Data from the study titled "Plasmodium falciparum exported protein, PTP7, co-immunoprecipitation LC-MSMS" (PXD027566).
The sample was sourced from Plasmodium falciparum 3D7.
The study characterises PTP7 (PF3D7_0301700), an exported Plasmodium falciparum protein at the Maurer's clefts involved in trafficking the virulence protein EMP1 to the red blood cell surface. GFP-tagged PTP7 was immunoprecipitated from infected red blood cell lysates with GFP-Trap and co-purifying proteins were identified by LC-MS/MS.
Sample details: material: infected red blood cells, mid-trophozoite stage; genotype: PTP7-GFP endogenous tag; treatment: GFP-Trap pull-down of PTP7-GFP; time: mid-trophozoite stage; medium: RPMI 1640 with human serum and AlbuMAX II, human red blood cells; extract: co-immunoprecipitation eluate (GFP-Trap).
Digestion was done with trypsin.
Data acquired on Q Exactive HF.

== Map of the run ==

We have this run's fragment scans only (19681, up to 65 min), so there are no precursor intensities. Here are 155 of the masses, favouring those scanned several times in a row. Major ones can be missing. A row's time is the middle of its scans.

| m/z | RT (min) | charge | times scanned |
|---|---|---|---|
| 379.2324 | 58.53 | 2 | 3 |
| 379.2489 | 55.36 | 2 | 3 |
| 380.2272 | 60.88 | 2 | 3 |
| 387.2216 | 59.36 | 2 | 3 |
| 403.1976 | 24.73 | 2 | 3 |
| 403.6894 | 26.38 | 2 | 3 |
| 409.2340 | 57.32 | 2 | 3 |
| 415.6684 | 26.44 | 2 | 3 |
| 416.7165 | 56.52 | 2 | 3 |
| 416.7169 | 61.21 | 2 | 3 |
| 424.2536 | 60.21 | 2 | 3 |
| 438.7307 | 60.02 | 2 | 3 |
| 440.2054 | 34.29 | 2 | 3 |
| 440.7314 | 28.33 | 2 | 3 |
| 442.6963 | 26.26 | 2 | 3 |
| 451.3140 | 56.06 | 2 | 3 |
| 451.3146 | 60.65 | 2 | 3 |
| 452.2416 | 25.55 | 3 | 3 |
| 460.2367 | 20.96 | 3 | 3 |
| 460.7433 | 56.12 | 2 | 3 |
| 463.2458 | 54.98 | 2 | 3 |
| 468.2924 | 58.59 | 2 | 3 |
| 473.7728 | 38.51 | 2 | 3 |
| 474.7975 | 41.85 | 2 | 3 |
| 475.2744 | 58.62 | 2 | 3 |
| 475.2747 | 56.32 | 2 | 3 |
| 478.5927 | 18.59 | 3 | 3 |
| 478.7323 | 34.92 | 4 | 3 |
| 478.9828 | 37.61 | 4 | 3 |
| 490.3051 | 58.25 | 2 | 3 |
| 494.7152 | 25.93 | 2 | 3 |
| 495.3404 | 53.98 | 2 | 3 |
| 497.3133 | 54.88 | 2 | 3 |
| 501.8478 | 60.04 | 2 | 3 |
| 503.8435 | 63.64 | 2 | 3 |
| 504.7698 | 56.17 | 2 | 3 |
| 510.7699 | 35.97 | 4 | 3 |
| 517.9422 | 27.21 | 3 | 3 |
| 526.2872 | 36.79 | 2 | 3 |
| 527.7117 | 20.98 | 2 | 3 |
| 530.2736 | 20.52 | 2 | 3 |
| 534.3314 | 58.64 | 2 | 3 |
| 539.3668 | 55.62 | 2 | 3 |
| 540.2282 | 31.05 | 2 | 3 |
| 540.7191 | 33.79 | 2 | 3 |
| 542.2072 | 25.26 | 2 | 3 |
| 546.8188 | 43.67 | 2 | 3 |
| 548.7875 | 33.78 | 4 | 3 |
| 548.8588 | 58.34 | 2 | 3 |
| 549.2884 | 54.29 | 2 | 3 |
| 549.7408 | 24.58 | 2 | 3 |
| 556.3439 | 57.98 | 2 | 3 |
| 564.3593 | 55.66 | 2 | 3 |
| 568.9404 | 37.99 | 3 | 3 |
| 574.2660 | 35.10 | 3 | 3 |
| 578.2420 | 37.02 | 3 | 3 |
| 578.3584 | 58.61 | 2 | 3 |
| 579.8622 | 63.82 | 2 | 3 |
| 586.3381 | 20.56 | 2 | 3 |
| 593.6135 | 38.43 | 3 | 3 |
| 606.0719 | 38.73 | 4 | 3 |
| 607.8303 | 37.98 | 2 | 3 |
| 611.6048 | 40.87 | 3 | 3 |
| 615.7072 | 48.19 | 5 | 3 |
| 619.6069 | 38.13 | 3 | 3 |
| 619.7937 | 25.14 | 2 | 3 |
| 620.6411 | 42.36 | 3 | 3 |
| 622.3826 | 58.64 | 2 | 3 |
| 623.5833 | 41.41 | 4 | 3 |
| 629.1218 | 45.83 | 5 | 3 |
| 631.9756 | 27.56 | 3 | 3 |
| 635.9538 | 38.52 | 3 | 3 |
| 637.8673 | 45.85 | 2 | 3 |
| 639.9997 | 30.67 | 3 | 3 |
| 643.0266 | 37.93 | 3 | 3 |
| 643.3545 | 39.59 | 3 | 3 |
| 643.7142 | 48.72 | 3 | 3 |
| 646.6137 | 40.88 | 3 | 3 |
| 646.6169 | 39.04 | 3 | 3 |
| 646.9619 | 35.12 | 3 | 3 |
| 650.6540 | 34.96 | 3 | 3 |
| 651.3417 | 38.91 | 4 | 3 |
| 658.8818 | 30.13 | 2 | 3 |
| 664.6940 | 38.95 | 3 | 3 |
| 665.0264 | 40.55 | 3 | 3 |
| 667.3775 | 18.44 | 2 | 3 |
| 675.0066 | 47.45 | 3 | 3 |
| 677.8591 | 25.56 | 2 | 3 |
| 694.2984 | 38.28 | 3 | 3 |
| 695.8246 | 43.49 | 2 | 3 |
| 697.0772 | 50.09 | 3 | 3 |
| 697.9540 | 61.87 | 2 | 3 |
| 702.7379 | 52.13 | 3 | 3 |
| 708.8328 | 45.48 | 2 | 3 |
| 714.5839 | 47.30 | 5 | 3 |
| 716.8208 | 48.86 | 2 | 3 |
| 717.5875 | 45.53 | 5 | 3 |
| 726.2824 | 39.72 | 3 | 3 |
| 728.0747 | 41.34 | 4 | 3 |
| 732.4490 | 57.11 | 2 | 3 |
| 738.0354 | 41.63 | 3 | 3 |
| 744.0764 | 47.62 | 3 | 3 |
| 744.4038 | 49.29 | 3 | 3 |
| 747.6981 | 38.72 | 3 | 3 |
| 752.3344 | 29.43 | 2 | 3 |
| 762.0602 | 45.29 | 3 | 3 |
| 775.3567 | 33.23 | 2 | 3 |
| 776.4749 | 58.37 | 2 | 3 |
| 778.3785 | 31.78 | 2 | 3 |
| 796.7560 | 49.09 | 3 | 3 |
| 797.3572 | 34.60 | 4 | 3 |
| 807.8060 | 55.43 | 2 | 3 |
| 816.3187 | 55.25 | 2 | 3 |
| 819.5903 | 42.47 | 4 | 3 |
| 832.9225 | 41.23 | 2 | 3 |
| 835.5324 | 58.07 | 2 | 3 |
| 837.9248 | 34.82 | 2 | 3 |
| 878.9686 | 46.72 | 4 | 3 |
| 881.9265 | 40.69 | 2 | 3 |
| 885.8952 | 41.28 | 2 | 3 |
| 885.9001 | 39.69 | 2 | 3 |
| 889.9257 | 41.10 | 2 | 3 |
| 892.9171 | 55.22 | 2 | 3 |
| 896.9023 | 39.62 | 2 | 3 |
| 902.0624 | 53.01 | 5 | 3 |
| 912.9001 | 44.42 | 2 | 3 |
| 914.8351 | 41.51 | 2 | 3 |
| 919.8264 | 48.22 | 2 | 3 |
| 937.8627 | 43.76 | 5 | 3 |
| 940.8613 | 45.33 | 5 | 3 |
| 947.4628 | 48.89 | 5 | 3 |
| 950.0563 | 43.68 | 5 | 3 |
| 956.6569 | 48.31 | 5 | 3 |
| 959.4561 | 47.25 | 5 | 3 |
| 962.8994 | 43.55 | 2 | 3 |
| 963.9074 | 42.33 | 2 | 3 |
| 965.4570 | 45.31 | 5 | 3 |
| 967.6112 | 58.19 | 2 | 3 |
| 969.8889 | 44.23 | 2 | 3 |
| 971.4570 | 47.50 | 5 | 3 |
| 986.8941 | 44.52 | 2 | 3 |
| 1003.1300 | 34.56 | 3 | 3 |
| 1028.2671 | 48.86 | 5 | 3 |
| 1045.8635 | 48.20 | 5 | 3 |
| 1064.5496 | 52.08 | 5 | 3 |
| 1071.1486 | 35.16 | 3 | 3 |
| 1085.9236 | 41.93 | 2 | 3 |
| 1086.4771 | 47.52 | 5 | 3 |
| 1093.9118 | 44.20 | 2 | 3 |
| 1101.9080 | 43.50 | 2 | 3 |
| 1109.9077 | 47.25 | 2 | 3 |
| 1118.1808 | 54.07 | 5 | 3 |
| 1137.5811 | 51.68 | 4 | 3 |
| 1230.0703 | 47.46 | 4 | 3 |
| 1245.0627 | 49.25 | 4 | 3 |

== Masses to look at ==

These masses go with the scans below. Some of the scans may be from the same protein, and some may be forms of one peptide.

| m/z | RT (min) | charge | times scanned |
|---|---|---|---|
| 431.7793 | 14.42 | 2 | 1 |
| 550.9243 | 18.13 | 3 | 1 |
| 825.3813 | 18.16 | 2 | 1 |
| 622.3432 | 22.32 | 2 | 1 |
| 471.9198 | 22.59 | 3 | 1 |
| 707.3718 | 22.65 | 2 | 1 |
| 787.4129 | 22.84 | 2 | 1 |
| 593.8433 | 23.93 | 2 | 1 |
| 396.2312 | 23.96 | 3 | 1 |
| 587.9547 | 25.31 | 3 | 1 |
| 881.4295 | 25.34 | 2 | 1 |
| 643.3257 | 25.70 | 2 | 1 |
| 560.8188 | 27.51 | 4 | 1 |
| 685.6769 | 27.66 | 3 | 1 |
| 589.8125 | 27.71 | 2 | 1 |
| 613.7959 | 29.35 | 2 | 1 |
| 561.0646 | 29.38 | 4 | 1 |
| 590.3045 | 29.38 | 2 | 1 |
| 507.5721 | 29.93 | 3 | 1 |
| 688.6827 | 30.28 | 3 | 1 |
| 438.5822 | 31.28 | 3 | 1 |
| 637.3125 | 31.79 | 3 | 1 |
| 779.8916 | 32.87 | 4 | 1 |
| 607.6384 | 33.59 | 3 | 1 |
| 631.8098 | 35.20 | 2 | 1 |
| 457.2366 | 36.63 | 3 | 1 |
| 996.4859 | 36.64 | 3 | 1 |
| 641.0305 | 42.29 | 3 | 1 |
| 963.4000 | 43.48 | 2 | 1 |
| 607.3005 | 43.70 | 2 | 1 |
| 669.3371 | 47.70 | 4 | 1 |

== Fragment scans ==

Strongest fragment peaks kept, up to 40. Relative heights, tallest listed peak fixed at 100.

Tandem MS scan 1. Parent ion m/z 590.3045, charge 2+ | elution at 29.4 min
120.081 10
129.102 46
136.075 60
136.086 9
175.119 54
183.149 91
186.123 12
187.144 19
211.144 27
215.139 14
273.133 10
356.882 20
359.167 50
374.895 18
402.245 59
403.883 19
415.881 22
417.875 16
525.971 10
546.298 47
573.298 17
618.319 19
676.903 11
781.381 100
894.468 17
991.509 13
Candidate peptides:
1) STPIYTN(deam)NLR [highly likely, 95%]
From: non-specific serine/threonine protein kinase (PF3D7_1016400, Q8IJN3)
Peak identities: 136.075 (Y immonium), 175.119 (y1), 183.149 (internal PI-CO), 211.144 (internal PI), 402.245 (y3), 618.319 (y5), 781.381 (y6), 894.468 (y7), 991.509 (y8)

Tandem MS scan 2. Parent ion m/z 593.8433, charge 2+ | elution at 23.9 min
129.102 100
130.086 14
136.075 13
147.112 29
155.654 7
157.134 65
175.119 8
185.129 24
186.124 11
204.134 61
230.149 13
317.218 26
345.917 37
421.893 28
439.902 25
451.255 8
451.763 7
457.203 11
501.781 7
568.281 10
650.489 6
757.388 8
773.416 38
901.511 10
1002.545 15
Candidate peptides:
1) ALTKDNNLLGK [almost certain, 99%]
From: Heat shock 70 kDa protein (P11144)
Peak identities: 129.102 (y1-H2O), 130.086 (y1-NH3), 147.112 (y1), 157.134 (a2), 185.129 (b2), 186.124 (y2-H2O), 204.134 (y2), 230.149 (internal TK), 317.218 (y3), 451.255 (y8^2), 457.203 (internal DNNL), 501.781 (y9^2), 757.388 (b7), 773.416 (y7), 901.511 (y8), 1002.545 (y9)

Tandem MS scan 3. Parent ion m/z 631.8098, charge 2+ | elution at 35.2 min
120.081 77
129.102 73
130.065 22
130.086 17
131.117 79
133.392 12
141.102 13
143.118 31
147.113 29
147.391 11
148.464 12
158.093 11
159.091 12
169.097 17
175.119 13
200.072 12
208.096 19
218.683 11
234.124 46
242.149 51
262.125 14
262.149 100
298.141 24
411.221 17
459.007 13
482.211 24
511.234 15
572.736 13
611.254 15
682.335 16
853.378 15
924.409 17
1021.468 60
Candidate peptides:
1) LQPAEIETCMK [almost certain, 99%]
From: Heat shock 70 kDa protein (P11144)
Peak identities: 129.102 (y1-H2O), 130.086 (y1-NH3), 147.113 (y1), 242.149 (b2), 298.141 (internal PAE), 411.221 (internal PAEI), 482.211 (y4), 511.234 (y9^2), 611.254 (y5), 853.378 (y7), 924.409 (y8), 1021.468 (y9)

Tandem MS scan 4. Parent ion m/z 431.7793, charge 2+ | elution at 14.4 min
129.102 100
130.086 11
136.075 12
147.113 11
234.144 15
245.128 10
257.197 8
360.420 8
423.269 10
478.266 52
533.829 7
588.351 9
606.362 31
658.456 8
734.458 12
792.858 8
Candidate peptides:
1) KKKPFSK [almost certain, 99%]
From: 60S ribosomal protein L36 (PF3D7_1109900, Q8I713)
Peak identities: 129.102 (y1-H2O), 130.086 (y1-NH3), 147.113 (y1), 234.144 (y2), 245.128 (internal PF), 257.197 (b2), 423.269 (parent-NH3^2), 478.266 (y4), 588.351 (y5-H2O), 606.362 (y5), 734.458 (y6)

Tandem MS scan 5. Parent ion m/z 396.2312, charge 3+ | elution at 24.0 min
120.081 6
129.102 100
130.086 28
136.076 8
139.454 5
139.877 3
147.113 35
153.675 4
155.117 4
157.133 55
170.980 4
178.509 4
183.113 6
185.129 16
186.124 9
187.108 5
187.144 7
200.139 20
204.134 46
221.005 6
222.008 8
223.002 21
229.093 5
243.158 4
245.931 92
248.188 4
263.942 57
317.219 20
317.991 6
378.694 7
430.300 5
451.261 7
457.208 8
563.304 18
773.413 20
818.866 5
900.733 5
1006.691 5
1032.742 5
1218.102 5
Same neutral mass as scan 2, in a different charge state and at about the same time. The peaks in common include that scan's b2, y1, y2, y3, y7 and y8^2.
Candidate peptides:
1) ALTKDNNLLGK [almost certain, 99%]
From: Heat shock 70 kDa protein (P11144)
Peak identities: 129.102 (y1-H2O), 130.086 (y1-NH3), 147.113 (y1), 157.133 (a2), 185.129 (b2), 186.124 (y2-H2O), 187.108 (y2-NH3), 204.134 (y2), 317.219 (y3), 378.694 (y7-NH3^2), 430.300 (y4), 451.261 (y8^2), 773.413 (y7)

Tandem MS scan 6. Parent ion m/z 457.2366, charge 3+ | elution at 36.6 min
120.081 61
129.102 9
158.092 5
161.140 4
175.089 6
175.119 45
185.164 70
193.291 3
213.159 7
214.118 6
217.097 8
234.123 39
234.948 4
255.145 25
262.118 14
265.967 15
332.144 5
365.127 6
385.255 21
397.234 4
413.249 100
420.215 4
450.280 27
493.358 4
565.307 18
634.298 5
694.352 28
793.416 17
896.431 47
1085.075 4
Candidate peptides:
1) LVNFCVEDFKR [almost certain, 99%]
From: Heat shock 70 kDa protein (P11144)
Peak identities: 120.081 (F immonium), 158.092 (y1-NH3), 175.119 (y1), 185.164 (a2), 213.159 (b2), 214.118 (internal VN), 234.123 (internal NF-CO), 262.118 (internal NF), 365.127 (internal NFC), 450.280 (y3), 565.307 (y4), 694.352 (y5), 793.416 (y6), 896.431 (y7)

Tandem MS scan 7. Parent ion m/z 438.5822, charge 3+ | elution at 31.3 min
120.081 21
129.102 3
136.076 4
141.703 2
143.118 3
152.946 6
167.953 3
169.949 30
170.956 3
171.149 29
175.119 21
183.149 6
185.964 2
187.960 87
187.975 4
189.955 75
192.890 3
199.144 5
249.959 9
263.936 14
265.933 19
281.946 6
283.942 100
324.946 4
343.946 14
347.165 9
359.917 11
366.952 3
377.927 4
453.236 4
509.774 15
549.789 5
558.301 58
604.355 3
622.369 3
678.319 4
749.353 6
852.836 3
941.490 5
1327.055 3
Candidate peptides:
1) VVPIRAPSFGDR [almost certain, 99%]
From: 60 kDa chaperonin (PF3D7_1232100, Q8I0V3)
Peak identities: 120.081 (F immonium), 171.149 (a2), 175.119 (y1), 199.144 (b2), 347.165 (y3), 453.236 (y8^2), 509.774 (y9^2), 549.789 (y10-NH3^2), 558.301 (y10^2), 622.369 (internal PIRAPS), 678.319 (y6), 749.353 (y7)

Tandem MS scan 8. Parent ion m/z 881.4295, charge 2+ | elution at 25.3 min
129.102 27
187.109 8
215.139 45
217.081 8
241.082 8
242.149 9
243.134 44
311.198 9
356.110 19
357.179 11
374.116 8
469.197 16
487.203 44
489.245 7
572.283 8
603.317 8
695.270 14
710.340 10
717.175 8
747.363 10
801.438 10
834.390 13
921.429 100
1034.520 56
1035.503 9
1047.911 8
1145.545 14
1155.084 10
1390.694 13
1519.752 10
Candidate peptides:
1) IEEDLQISSNNDEKK [almost certain, 99%]
From: 60 kDa chaperonin (PF3D7_1232100, Q8I0V3)
Peak identities: 129.102 (y1-H2O), 215.139 (a2), 242.149 (internal LQ), 243.134 (b2), 357.179 (internal DLQ), 469.197 (b4-H2O), 487.203 (b4), 710.340 (b6-H2O), 747.363 (y6), 834.390 (y7), 921.429 (y8), 1034.520 (y9), 1145.545 (y10-NH3), 1390.694 (y12), 1519.752 (y13)

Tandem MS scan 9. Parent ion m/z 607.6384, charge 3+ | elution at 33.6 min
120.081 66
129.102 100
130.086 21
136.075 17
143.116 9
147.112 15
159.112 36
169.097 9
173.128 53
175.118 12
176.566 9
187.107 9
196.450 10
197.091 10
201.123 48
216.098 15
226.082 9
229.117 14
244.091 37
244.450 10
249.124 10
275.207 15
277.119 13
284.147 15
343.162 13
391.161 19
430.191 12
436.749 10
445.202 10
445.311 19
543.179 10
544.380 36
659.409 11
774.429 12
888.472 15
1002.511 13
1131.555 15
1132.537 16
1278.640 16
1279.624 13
Candidate peptides:
1) LSVNEFENNDDVGLKK [almost certain, 99%]
From: EMP1-trafficking protein (PF3D7_0730900, Q8IBF2)
Peak identities: 120.081 (F immonium), 129.102 (y1-H2O), 130.086 (y1-NH3), 147.112 (y1), 159.112 (internal SV-CO), 169.097 (internal SV-H2O), 173.128 (a2), 187.107 (internal SV), 201.123 (b2), 216.098 (internal NE-CO), 226.082 (internal NE-H2O), 244.091 (internal NE), 249.124 (internal EF-CO), 275.207 (y2), 277.119 (internal EF), 343.162 (internal VNE), 391.161 (internal NEF), 430.191 (internal SVNE), 445.311 (y4), 544.380 (y5), 659.409 (y6), 774.429 (y7), 888.472 (y8), 1002.511 (y9), 1131.555 (y10), 1278.640 (y11)

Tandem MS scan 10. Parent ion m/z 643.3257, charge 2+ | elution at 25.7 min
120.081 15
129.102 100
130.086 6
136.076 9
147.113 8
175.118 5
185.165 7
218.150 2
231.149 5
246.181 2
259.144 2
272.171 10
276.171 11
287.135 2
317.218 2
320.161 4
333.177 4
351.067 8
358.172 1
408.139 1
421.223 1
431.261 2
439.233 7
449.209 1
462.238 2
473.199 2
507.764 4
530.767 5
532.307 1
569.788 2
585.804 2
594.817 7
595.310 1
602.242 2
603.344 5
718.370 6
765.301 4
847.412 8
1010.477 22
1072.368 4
Candidate peptides:
1) FKYEDATNAVK [almost certain, 99%]
From: 60 kDa chaperonin (PF3D7_1232100, Q8I0V3)
Peak identities: 120.081 (F immonium), 129.102 (y1-H2O), 130.086 (y1-NH3), 136.076 (Y immonium), 147.113 (y1), 246.181 (y2), 259.144 (b2-NH3), 276.171 (b2), 287.135 (internal ATN), 317.218 (y3), 358.172 (internal ATNA), 408.139 (internal YED), 421.223 (b3-H2O), 431.261 (y4), 439.233 (b3), 532.307 (y5), 569.788 (y10^2), 603.344 (y6), 718.370 (y7), 847.412 (y8), 1010.477 (y9)

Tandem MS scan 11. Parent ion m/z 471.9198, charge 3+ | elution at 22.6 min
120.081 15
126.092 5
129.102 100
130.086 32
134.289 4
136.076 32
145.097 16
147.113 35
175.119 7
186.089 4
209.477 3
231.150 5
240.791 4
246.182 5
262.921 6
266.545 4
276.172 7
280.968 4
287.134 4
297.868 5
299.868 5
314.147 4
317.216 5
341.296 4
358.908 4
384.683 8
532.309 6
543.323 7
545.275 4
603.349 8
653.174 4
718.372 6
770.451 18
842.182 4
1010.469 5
Against scan 10, the neutral mass is about 128.10 Da heavier. The peaks in common include that scan's y1, y2, y3, y5, y6, y7 and y9.
Candidate peptides:
1) KFKYEDATNAVK [highly likely, 90%]
From: 60 kDa chaperonin (PF3D7_1232100, Q8I0V3)
Peak identities: 120.081 (F immonium), 129.102 (y1-H2O), 130.086 (y1-NH3), 136.076 (Y immonium), 147.113 (y1), 186.089 (internal NA), 246.182 (y2), 276.172 (b2), 287.134 (internal ATN), 317.216 (y3), 532.309 (y5), 603.349 (y6), 718.372 (y7), 1010.469 (y9)

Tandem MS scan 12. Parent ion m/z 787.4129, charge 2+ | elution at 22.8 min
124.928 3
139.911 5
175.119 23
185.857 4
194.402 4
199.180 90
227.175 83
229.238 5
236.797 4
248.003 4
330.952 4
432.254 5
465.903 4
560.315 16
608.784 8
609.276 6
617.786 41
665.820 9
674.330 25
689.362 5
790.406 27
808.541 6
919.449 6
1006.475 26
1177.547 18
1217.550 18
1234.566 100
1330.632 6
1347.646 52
Candidate peptides:
1) ILIGGNSETEQKER [almost certain, 99%]
From: 60 kDa chaperonin (PF3D7_1232100, Q8I0V3)
Peak identities: 175.119 (y1), 199.180 (a2), 227.175 (b2), 432.254 (y3), 560.315 (y4), 608.784 (y11-H2O^2), 609.276 (y11-NH3^2), 617.786 (y11^2), 665.820 (y12-NH3^2), 674.330 (y12^2), 689.362 (y5), 790.406 (y6), 919.449 (y7), 1006.475 (y8), 1177.547 (y10), 1217.550 (y11-NH3), 1234.566 (y11), 1330.632 (y12-NH3), 1347.646 (y12)

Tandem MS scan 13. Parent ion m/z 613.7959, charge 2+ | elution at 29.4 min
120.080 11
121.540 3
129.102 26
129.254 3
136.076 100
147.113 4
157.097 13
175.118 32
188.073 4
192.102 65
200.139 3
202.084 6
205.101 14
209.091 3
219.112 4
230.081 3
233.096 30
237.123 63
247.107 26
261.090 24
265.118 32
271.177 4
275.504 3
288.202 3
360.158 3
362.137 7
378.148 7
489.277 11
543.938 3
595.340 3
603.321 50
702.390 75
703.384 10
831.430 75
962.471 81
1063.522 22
Candidate peptides:
1) YTMEVNSNIR [almost certain, 99%]
From: Uncharacterized protein (PF3D7_0711300, Q8IBX7)
Peak identities: 136.076 (Y immonium), 175.118 (y1), 205.101 (internal TM-CO), 233.096 (internal TM), 237.123 (a2), 247.107 (b2-H2O), 261.090 (internal ME), 265.118 (b2), 271.177 (y2-NH3), 288.202 (y2), 360.158 (internal MEV), 362.137 (internal TME), 378.148 (b3-H2O), 489.277 (y4), 603.321 (y5), 702.390 (y6), 831.430 (y7), 962.471 (y8), 1063.522 (y9)

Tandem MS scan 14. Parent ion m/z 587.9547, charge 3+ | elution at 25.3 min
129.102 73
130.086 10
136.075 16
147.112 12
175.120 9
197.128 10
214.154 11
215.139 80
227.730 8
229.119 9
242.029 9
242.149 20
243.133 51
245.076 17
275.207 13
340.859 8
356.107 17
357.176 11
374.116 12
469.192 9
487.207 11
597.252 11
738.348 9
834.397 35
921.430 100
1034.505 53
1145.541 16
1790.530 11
The same neutral mass as scan 8, at another charge and at about the same time. The peaks in common include that scan's b2, b4, y7, y8 and y9.
Candidate peptides:
1) IEEDLQISSNNDEKK [almost certain, 99%]
From: 60 kDa chaperonin (PF3D7_1232100, Q8I0V3)
Peak identities: 129.102 (y1-H2O), 130.086 (y1-NH3), 147.112 (y1), 214.154 (internal LQ-CO), 215.139 (a2), 229.119 (internal DL), 242.149 (internal LQ), 243.133 (b2), 245.076 (internal ED), 275.207 (y2), 356.107 (internal EED-H2O), 357.176 (internal DLQ), 374.116 (internal EED), 469.192 (b4-H2O), 487.207 (b4), 834.397 (y7), 921.430 (y8), 1034.505 (y9), 1145.541 (y10-NH3)

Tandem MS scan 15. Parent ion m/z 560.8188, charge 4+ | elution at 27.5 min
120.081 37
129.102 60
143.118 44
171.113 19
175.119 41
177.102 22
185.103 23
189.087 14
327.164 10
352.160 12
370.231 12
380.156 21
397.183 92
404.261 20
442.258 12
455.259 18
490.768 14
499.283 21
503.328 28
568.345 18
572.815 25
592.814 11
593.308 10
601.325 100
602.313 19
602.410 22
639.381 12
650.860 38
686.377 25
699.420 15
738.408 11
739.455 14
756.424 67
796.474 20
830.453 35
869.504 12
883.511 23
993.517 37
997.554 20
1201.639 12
Candidate peptides:
1) STIKPATGIAVGFNSGHVVTKR [almost certain, 99%]
From: 60S ribosomal protein L36 (PF3D7_1109900, Q8I713)
Peak identities: 120.081 (F immonium), 143.118 (internal GI-CO), 171.113 (internal GI), 175.119 (y1), 189.087 (b2), 327.164 (internal PATG), 370.231 (y6^2), 404.261 (y3), 442.258 (y8^2), 490.768 (y9-NH3^2), 499.283 (y9^2), 503.328 (y4), 572.815 (y10^2), 592.814 (y11-NH3^2), 601.325 (y11^2), 650.860 (y12^2), 686.377 (y13^2), 738.408 (b8-H2O), 739.455 (y6), 756.424 (b8), 796.474 (y7), 869.504 (b9), 883.511 (y8), 997.554 (y9), 1201.639 (y11)

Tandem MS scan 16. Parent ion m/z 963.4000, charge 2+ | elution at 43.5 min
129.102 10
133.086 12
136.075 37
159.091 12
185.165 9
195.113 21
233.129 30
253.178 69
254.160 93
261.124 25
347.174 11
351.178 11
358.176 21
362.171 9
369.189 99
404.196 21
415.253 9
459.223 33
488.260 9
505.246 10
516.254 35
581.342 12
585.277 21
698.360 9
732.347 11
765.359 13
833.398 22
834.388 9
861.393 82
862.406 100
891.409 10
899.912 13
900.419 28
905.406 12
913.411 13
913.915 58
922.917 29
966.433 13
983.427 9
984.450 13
Candidate peptides: unknown

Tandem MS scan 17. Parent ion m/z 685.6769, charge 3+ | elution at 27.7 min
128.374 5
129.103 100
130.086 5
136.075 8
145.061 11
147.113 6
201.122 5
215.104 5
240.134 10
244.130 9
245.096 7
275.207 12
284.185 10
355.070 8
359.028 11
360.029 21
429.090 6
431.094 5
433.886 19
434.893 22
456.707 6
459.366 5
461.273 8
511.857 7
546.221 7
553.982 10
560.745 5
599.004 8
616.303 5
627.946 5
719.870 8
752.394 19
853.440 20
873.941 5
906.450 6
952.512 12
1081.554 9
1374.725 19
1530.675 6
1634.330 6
Candidate peptides:
1) SGVDEKPM(ox)IEVTYQGEKK via the M+1 peak [almost certain, 98%]
From: Heat shock 70 kDa protein (P11144)
Peak identities: 129.103 (y1-H2O), 130.086 (y1-NH3), 136.075 (Y immonium), 145.061 (b2), 147.113 (y1), 244.130 (b3), 275.207 (y2), 461.273 (y4), 719.870 (y12^2), 752.394 (y6), 853.440 (y7), 952.512 (y8), 1081.554 (y9), 1374.725 (y12-CH4SO)

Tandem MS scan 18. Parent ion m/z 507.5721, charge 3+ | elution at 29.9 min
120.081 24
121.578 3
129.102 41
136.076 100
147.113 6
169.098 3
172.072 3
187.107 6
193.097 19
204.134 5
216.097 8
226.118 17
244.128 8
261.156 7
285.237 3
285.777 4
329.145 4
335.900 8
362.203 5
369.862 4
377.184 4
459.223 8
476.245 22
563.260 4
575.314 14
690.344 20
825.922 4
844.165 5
Candidate peptides:
1) DKYGFGYDVNTNK [almost certain, 99%]
From: 60 kDa chaperonin (PF3D7_1232100, Q8I0V3)
Peak identities: 120.081 (F immonium), 129.102 (y1-H2O), 136.076 (Y immonium), 147.113 (y1), 216.097 (internal NT), 226.118 (b2-H2O), 244.128 (b2), 261.156 (y2), 329.145 (internal DVN), 362.203 (y3), 459.223 (y4-NH3), 476.245 (y4), 575.314 (y5), 690.344 (y6)

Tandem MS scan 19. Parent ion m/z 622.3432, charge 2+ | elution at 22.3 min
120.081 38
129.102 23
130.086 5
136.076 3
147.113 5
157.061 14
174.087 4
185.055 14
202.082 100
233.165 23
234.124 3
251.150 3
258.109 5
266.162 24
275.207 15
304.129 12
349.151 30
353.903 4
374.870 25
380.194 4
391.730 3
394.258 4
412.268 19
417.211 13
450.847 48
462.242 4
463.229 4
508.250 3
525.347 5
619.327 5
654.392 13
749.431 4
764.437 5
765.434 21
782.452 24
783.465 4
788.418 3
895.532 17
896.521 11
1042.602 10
Candidate peptides:
1) SNFIQEIHKK [almost certain, 99%]
From: 60 kDa chaperonin (PF3D7_1232100, Q8I0V3)
Peak identities: 120.081 (F immonium), 129.102 (y1-H2O), 130.086 (y1-NH3), 147.113 (y1), 174.087 (a2), 185.055 (b2-NH3), 202.082 (b2), 251.150 (internal IH), 258.109 (internal QE), 266.162 (internal HK), 275.207 (y2), 349.151 (b3), 380.194 (internal EIH), 391.730 (y6^2), 394.258 (y3-H2O), 412.268 (y3), 508.250 (internal QEIH), 525.347 (y4), 654.392 (y5), 764.437 (y6-H2O), 765.434 (y6-NH3), 782.452 (y6), 895.532 (y7), 1042.602 (y8)

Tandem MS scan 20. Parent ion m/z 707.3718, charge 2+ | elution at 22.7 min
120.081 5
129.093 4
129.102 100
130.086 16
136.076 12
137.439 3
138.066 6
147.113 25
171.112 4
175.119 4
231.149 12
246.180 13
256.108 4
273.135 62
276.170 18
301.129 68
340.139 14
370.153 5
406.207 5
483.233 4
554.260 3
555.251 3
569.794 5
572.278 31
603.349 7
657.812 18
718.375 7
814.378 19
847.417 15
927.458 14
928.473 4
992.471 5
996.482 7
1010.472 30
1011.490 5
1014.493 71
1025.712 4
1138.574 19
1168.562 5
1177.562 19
Same neutral mass as scan 11, at another charge and at about the same time. Shared peaks include scan 11's b2, y1, y2, y6, y7 and y9.
Candidate peptides:
1) KFKYEDATNAVK [almost certain, 98%]
From: 60 kDa chaperonin (PF3D7_1232100, Q8I0V3)
Peak identities: 120.081 (F immonium), 129.102 (y1-H2O), 130.086 (y1-NH3), 136.076 (Y immonium), 147.113 (y1), 246.180 (y2), 276.170 (b2), 406.207 (b6^2), 483.233 (b8-H2O^2), 569.794 (y10^2), 603.349 (y6), 718.375 (y7), 847.417 (y8), 992.471 (y9-H2O), 1010.472 (y9), 1138.574 (y10), 1168.562 (b10)

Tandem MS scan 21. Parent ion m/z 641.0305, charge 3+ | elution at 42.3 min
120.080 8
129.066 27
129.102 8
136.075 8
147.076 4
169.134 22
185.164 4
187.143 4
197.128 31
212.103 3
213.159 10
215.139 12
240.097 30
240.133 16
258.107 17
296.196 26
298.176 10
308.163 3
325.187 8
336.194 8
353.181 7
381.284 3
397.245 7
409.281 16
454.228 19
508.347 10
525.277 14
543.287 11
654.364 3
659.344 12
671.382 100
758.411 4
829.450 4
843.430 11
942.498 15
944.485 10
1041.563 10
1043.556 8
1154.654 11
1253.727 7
Candidate peptides:
1) EQITPVVLVVGDPGRVDK [highly likely, 90%]
From: Purine nucleoside phosphorylase (PNP, Q8I3X4)
Peak identities: 129.102 (y1-H2O), 169.134 (internal PV-CO), 185.164 (internal VL-CO), 187.143 (internal IT-CO), 197.128 (internal PV), 213.159 (internal VL), 215.139 (internal IT), 240.097 (b2-H2O), 258.107 (b2), 296.196 (internal PVV), 298.176 (internal TPV), 336.194 (y6^2), 353.181 (b3-H2O), 397.245 (internal TPVV), 409.281 (internal PVVL), 454.228 (b4-H2O), 508.347 (internal PVVLV), 525.277 (internal PGRVD), 671.382 (y6), 843.430 (y8), 942.498 (y9), 1041.563 (y10), 1154.654 (y11), 1253.727 (y12)

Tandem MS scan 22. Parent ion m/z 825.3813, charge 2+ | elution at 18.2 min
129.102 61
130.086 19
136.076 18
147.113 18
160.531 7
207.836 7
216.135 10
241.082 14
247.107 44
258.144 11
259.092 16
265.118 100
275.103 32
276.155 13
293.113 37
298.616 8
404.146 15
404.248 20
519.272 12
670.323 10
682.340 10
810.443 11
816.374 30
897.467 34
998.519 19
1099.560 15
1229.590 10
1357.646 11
Candidate peptides:
1) EYEETTSKYDKEK [almost certain, 99%]
From: 60 kDa chaperonin (PF3D7_1232100, Q8I0V3)
Peak identities: 129.102 (y1-H2O), 130.086 (y1-NH3), 136.076 (Y immonium), 147.113 (y1), 216.135 (internal SK), 241.082 (internal EE-H2O), 258.144 (y2-H2O), 259.092 (internal EE), 265.118 (a2), 275.103 (b2-H2O), 276.155 (y2), 293.113 (b2), 404.146 (b3-H2O), 404.248 (y3), 519.272 (y4), 670.323 (y11-H2O^2), 682.340 (y5), 810.443 (y6), 816.374 (parent-H2O^2), 897.467 (y7), 998.519 (y8), 1099.560 (y9), 1357.646 (y11)

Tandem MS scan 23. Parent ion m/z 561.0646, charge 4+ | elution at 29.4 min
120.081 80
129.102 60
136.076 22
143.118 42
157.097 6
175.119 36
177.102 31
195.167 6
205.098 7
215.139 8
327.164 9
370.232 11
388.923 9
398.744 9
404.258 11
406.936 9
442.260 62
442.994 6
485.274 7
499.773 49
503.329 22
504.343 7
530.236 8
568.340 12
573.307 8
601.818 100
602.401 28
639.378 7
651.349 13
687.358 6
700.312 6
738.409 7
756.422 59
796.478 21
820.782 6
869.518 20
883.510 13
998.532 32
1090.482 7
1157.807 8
Compared with scan 15, this peptide measures about 0.98 Da heavier. The peaks in common include that scan's b9, y1, y3, y4, y6^2, y7, y8 and y8^2. Moved by the same mass, divided by the ion's charge: that scan's y9 to 998.532, y9^2 to 499.773, y10^2 to 573.307, y11^2 to 601.818, y12^2 to 651.349.
Candidate peptides:
1) STIKPATGIAVGFN(deam)SGHVVTKR [almost certain, 99%]
From: 60S ribosomal protein L36 (PF3D7_1109900, Q8I713)
Peak identities: 120.081 (F immonium), 129.102 (internal VG-CO), 157.097 (internal VG), 175.119 (y1), 177.102 (internal GF-CO), 205.098 (internal GF), 215.139 (internal TI), 327.164 (internal PATG), 370.232 (y6^2), 398.744 (y7^2), 404.258 (y3), 442.260 (y8^2), 499.773 (y9^2), 503.329 (y4), 573.307 (y10^2), 601.818 (y11^2), 602.401 (y5), 651.349 (y12^2), 738.409 (b8-H2O), 756.422 (b8), 796.478 (y7), 869.518 (b9), 883.510 (y8), 998.532 (y9)

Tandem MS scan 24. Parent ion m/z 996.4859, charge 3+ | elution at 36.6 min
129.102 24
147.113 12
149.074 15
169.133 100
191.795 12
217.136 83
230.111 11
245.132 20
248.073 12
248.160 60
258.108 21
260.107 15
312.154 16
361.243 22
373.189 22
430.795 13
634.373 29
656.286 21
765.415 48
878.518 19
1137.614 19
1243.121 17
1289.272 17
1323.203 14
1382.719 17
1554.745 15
Candidate peptides:
1) LMQESTNISNDKAGDGTSSTALMTATITK via the M+1 peak [highly likely, 90%]
From: 60 kDa chaperonin (PF3D7_1232100, Q8I0V3)
Peak identities: 129.102 (y1-H2O), 147.113 (y1), 217.136 (a2), 230.111 (internal QE-CO), 245.132 (b2), 248.160 (y2), 258.108 (internal QE), 260.107 (internal MQ), 361.243 (y3), 373.189 (b3), 634.373 (y6), 765.415 (y7), 1137.614 (y11), 1382.719 (y14), 1554.745 (y16)

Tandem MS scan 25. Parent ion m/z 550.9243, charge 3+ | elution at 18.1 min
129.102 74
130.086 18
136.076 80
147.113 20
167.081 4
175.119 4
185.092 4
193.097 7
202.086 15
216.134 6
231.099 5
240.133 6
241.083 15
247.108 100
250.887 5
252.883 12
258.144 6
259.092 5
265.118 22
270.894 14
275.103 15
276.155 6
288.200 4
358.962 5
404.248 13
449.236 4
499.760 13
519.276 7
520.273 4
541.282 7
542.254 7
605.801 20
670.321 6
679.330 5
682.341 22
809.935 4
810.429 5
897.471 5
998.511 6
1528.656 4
Candidate peptides:
1) EYEETTSKYDKEK via the M+1 peak [almost certain, 99%]
From: 60 kDa chaperonin (PF3D7_1232100, Q8I0V3)
Peak identities: 129.102 (y1-H2O), 130.086 (y1-NH3), 136.076 (Y immonium), 147.113 (y1), 216.134 (internal SK), 231.099 (internal ET), 241.083 (internal EE-H2O), 258.144 (y2-H2O), 259.092 (internal EE), 265.118 (a2), 275.103 (b2-H2O), 276.155 (y2), 404.248 (y3), 449.236 (y7^2), 499.760 (y8^2), 519.276 (y4), 541.282 (y9-H2O^2), 605.801 (y10-H2O^2), 670.321 (y11-H2O^2), 679.330 (y11^2), 682.341 (y5), 810.429 (y6), 897.471 (y7), 998.511 (y8)

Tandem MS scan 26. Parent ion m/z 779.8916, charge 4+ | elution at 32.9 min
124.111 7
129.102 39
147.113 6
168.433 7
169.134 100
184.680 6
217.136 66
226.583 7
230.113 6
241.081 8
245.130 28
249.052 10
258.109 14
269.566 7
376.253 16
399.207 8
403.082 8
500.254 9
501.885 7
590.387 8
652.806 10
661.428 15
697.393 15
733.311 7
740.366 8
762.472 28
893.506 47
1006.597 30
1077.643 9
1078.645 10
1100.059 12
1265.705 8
Candidate peptides:
1) LMQESTNISNDKAGDGTSSTALMTATITKK via the M+2 peak [highly likely, 85%]
2) none of these [less likely, 15%]
From: 60 kDa chaperonin (PF3D7_1232100, Q8I0V3)
Peak identities: 129.102 (y1-H2O), 147.113 (y1), 217.136 (a2), 230.113 (internal QE-CO), 245.130 (b2), 258.109 (internal QE), 376.253 (y3), 590.387 (y5), 661.428 (y6), 762.472 (y7), 893.506 (y8), 1006.597 (y9), 1077.643 (y10), 1078.645 (y10+i), 1265.705 (y12)

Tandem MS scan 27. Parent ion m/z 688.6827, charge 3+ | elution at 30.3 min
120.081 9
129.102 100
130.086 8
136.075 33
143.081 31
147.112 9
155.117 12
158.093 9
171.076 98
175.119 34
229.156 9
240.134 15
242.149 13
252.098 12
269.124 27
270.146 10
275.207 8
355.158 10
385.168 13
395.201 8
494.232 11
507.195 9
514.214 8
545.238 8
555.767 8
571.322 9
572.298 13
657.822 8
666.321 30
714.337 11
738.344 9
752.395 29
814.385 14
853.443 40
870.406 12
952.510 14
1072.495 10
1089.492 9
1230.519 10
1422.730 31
Candidate peptides:
1) (+26)-SGVDEKPMIEVTYQGEKK [highly likely, 85%]
2) none of these [less likely, 15%]
From: Heat shock 70 kDa protein (P11144)
Peak identities: 129.102 (y1-H2O), 130.086 (y1-NH3), 136.075 (Y immonium), 143.081 (a2), 147.112 (y1), 171.076 (b2), 242.149 (a3), 270.146 (b3), 275.207 (y2), 385.168 (b4), 514.214 (b5), 571.322 (y5-H2O), 572.298 (y5-NH3), 752.395 (y6), 853.443 (y7), 870.406 (b8), 952.510 (y8), 1422.730 (y12)

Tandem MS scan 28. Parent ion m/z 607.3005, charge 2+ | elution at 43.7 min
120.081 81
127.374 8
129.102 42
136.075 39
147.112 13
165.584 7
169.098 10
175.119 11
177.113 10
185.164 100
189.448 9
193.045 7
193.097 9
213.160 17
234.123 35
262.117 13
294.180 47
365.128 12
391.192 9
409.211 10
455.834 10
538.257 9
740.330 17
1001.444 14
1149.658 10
Against scan 6, the neutral mass is about 156.10 Da lighter. The peaks in common include scan 6's b2. Shifted by that mass: scan 6's y3 to 294.180 (y2 here), y4 to 409.211 (y3 here), y5 to 538.257 (y4 here), y7 to 740.330 (y6 here).
Candidate peptides:
1) LVNFCVEDFK [almost certain, 99%]
From: Heat shock 70 kDa protein (P11144)
Peak identities: 120.081 (F immonium), 129.102 (y1-H2O), 147.112 (y1), 185.164 (a2), 213.160 (b2), 234.123 (internal NF-CO), 262.117 (internal NF), 294.180 (y2), 365.128 (internal NFC), 391.192 (y3-H2O), 409.211 (y3), 538.257 (y4), 740.330 (y6), 1001.444 (y8)

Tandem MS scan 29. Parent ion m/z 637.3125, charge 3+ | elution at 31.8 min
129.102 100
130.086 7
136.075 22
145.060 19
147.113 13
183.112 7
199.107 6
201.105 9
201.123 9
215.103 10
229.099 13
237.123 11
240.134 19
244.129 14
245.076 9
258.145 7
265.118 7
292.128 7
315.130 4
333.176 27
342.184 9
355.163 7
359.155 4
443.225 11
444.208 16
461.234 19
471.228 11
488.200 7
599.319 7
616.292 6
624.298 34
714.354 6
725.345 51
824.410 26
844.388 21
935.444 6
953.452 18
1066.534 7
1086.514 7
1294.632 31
Candidate peptides:
1) SGVDEKPMIEVTYQGEK [almost certain, 99%]
From: Heat shock 70 kDa protein (P11144)
Peak identities: 129.102 (y1-H2O), 130.086 (y1-NH3), 136.075 (Y immonium), 145.060 (b2), 147.113 (y1), 183.112 (internal VT-H2O), 201.105 (internal PM-CO), 201.123 (internal VT), 215.103 (internal VD), 229.099 (internal PM), 237.123 (internal TY-CO), 244.129 (b3), 245.076 (internal DE), 258.145 (y2-H2O), 265.118 (internal TY), 292.128 (internal YQ), 315.130 (internal QGE), 333.176 (y3), 342.184 (internal PMI), 359.155 (b4), 443.225 (y4-H2O), 444.208 (y4-NH3), 461.234 (y4), 471.228 (internal PMIE), 488.200 (b5), 616.292 (b6), 624.298 (y5), 725.345 (y6), 824.410 (y7), 844.388 (b8), 935.444 (y8-H2O), 953.452 (y8), 1066.534 (y9), 1086.514 (b10), 1294.632 (y11)

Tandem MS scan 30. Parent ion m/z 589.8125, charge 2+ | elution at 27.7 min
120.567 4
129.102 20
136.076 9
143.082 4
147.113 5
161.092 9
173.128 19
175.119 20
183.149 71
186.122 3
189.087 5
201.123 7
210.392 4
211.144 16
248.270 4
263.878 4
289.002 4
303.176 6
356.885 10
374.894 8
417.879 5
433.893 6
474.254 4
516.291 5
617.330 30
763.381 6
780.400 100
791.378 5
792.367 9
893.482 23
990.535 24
Relative to scan 1, the neutral mass is about 0.98 Da lighter. Shared peaks include that scan's y1. Shifted by that mass: scan 1's y5 to 617.330, y6 to 780.400, y7 to 893.482, y8 to 990.535.
Candidate peptides:
1) STPIYTNNLR [almost certain, 99%]
From: non-specific serine/threonine protein kinase (PF3D7_1016400, Q8IJN3)
Peak identities: 136.076 (Y immonium), 161.092 (a2), 175.119 (y1), 183.149 (internal PI-CO), 189.087 (b2), 211.144 (internal PI), 516.291 (y4), 617.330 (y5), 780.400 (y6), 893.482 (y7), 990.535 (y8)

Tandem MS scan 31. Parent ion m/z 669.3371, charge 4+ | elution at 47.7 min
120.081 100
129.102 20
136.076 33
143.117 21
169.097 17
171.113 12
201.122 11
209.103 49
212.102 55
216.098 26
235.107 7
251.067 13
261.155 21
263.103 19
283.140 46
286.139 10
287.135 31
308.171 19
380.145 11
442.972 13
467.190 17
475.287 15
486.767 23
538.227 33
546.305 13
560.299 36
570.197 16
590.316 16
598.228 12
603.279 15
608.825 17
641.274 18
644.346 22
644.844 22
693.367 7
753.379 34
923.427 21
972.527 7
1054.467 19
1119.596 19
Candidate peptides:
1) VSHLLIHGDFPAVGDFDVYDTLNK via the M+2 peak [highly likely, 90%]
From: Purine nucleoside phosphorylase (PNP, Q8I3X4)
Peak identities: 120.081 (F immonium), 129.102 (y1-H2O), 136.076 (Y immonium), 169.097 (b2-H2O), 261.155 (y2), 308.171 (internal IHG), 380.145 (internal YDT), 475.287 (y4), 486.767 (b9^2), 560.299 (b10^2), 590.316 (y5), 608.825 (b11^2), 644.346 (b12^2), 644.844 (b12^2+i), 753.379 (y6), 972.527 (b9), 1119.596 (b10)

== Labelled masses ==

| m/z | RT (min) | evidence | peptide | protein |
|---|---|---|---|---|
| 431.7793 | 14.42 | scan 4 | KKKPFSK | 60S ribosomal protein L36 (Q8I713) |
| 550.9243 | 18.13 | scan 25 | EYEETTSKYDKEK via the M+1 peak | 60 kDa chaperonin (Q8I0V3) |
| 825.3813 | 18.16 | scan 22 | EYEETTSKYDKEK | 60 kDa chaperonin (Q8I0V3) |
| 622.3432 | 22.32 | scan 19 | SNFIQEIHKK | 60 kDa chaperonin (Q8I0V3) |
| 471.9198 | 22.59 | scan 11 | KFKYEDATNAVK | 60 kDa chaperonin (Q8I0V3) |
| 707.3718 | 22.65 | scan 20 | KFKYEDATNAVK | 60 kDa chaperonin (Q8I0V3) |
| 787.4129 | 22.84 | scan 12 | ILIGGNSETEQKER | 60 kDa chaperonin (Q8I0V3) |
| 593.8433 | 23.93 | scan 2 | ALTKDNNLLGK | Heat shock 70 kDa protein (P11144) |
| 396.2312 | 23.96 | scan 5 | ALTKDNNLLGK | Heat shock 70 kDa protein (P11144) |
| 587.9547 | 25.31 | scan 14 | IEEDLQISSNNDEKK | 60 kDa chaperonin (Q8I0V3) |
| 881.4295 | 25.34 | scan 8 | IEEDLQISSNNDEKK | 60 kDa chaperonin (Q8I0V3) |
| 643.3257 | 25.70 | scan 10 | FKYEDATNAVK | 60 kDa chaperonin (Q8I0V3) |
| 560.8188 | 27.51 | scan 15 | STIKPATGIAVGFNSGHVVTKR | 60S ribosomal protein L36 (Q8I713) |
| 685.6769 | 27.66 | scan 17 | SGVDEKPM(ox)IEVTYQGEKK via the M+1 peak | Heat shock 70 kDa protein (P11144) |
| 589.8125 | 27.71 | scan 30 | STPIYTNNLR | non-specific serine/threonine protein kinase (Q8IJN3) |
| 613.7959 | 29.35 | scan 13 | YTMEVNSNIR | Uncharacterized protein (Q8IBX7) |
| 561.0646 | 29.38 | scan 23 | STIKPATGIAVGFN(deam)SGHVVTKR | 60S ribosomal protein L36 (Q8I713) |
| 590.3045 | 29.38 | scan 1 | STPIYTN(deam)NLR | non-specific serine/threonine protein kinase (Q8IJN3) |
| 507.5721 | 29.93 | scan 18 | DKYGFGYDVNTNK | 60 kDa chaperonin (Q8I0V3) |
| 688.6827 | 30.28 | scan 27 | (+26)-SGVDEKPMIEVTYQGEKK | Heat shock 70 kDa protein (P11144) |
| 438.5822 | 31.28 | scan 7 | VVPIRAPSFGDR | 60 kDa chaperonin (Q8I0V3) |
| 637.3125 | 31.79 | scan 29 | SGVDEKPMIEVTYQGEK | Heat shock 70 kDa protein (P11144) |
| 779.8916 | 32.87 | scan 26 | LMQESTNISNDKAGDGTSSTALMTATITKK via the M+2 peak | 60 kDa chaperonin (Q8I0V3) |
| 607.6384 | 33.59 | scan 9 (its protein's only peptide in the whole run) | LSVNEFENNDDVGLKK | EMP1-trafficking protein (Q8IBF2) (rests on one peptide) |
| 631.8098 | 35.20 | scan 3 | LQPAEIETCMK | Heat shock 70 kDa protein (P11144) |
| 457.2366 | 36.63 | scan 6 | LVNFCVEDFKR | Heat shock 70 kDa protein (P11144) |
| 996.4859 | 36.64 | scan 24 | LMQESTNISNDKAGDGTSSTALMTATITK via the M+1 peak | 60 kDa chaperonin (Q8I0V3) |
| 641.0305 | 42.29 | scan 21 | EQITPVVLVVGDPGRVDK | PNP |
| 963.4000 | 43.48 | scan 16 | no label | - |
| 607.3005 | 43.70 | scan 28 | LVNFCVEDFK | Heat shock 70 kDa protein (P11144) |
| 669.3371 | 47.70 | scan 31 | VSHLLIHGDFPAVGDFDVYDTLNK via the M+2 peak | PNP |

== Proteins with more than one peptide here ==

- Scans 2, 3, 5, 6, 17, 27, 28 and 29: 6 peptides of Heat shock 70 kDa protein (P11144). These scans cover residues 107-124, 249-259, 461-471 and 575-585 of its 681 residues.
- Scans 4, 15 and 23: 2 peptides of 60S ribosomal protein L36 (PF3D7_1109900, Q8I713). These scans cover residues 5-26 and 33-39 of its 112 residues.
- Scans 7, 8, 10, 11, 12, 14, 18, 19, 20, 22, 24, 25 and 26: 10 peptides of 60 kDa chaperonin (PF3D7_1232100, Q8I0V3). These scans cover residues 139-168, 339-350, 428-440, 455-480, 501-525 and 578-590 of its 718 residues.
- Scans 21 and 31: 2 peptides of Purine nucleoside phosphorylase (PNP, Q8I3X4). These scans cover residues 13-30 and 117-140 of its 245 residues.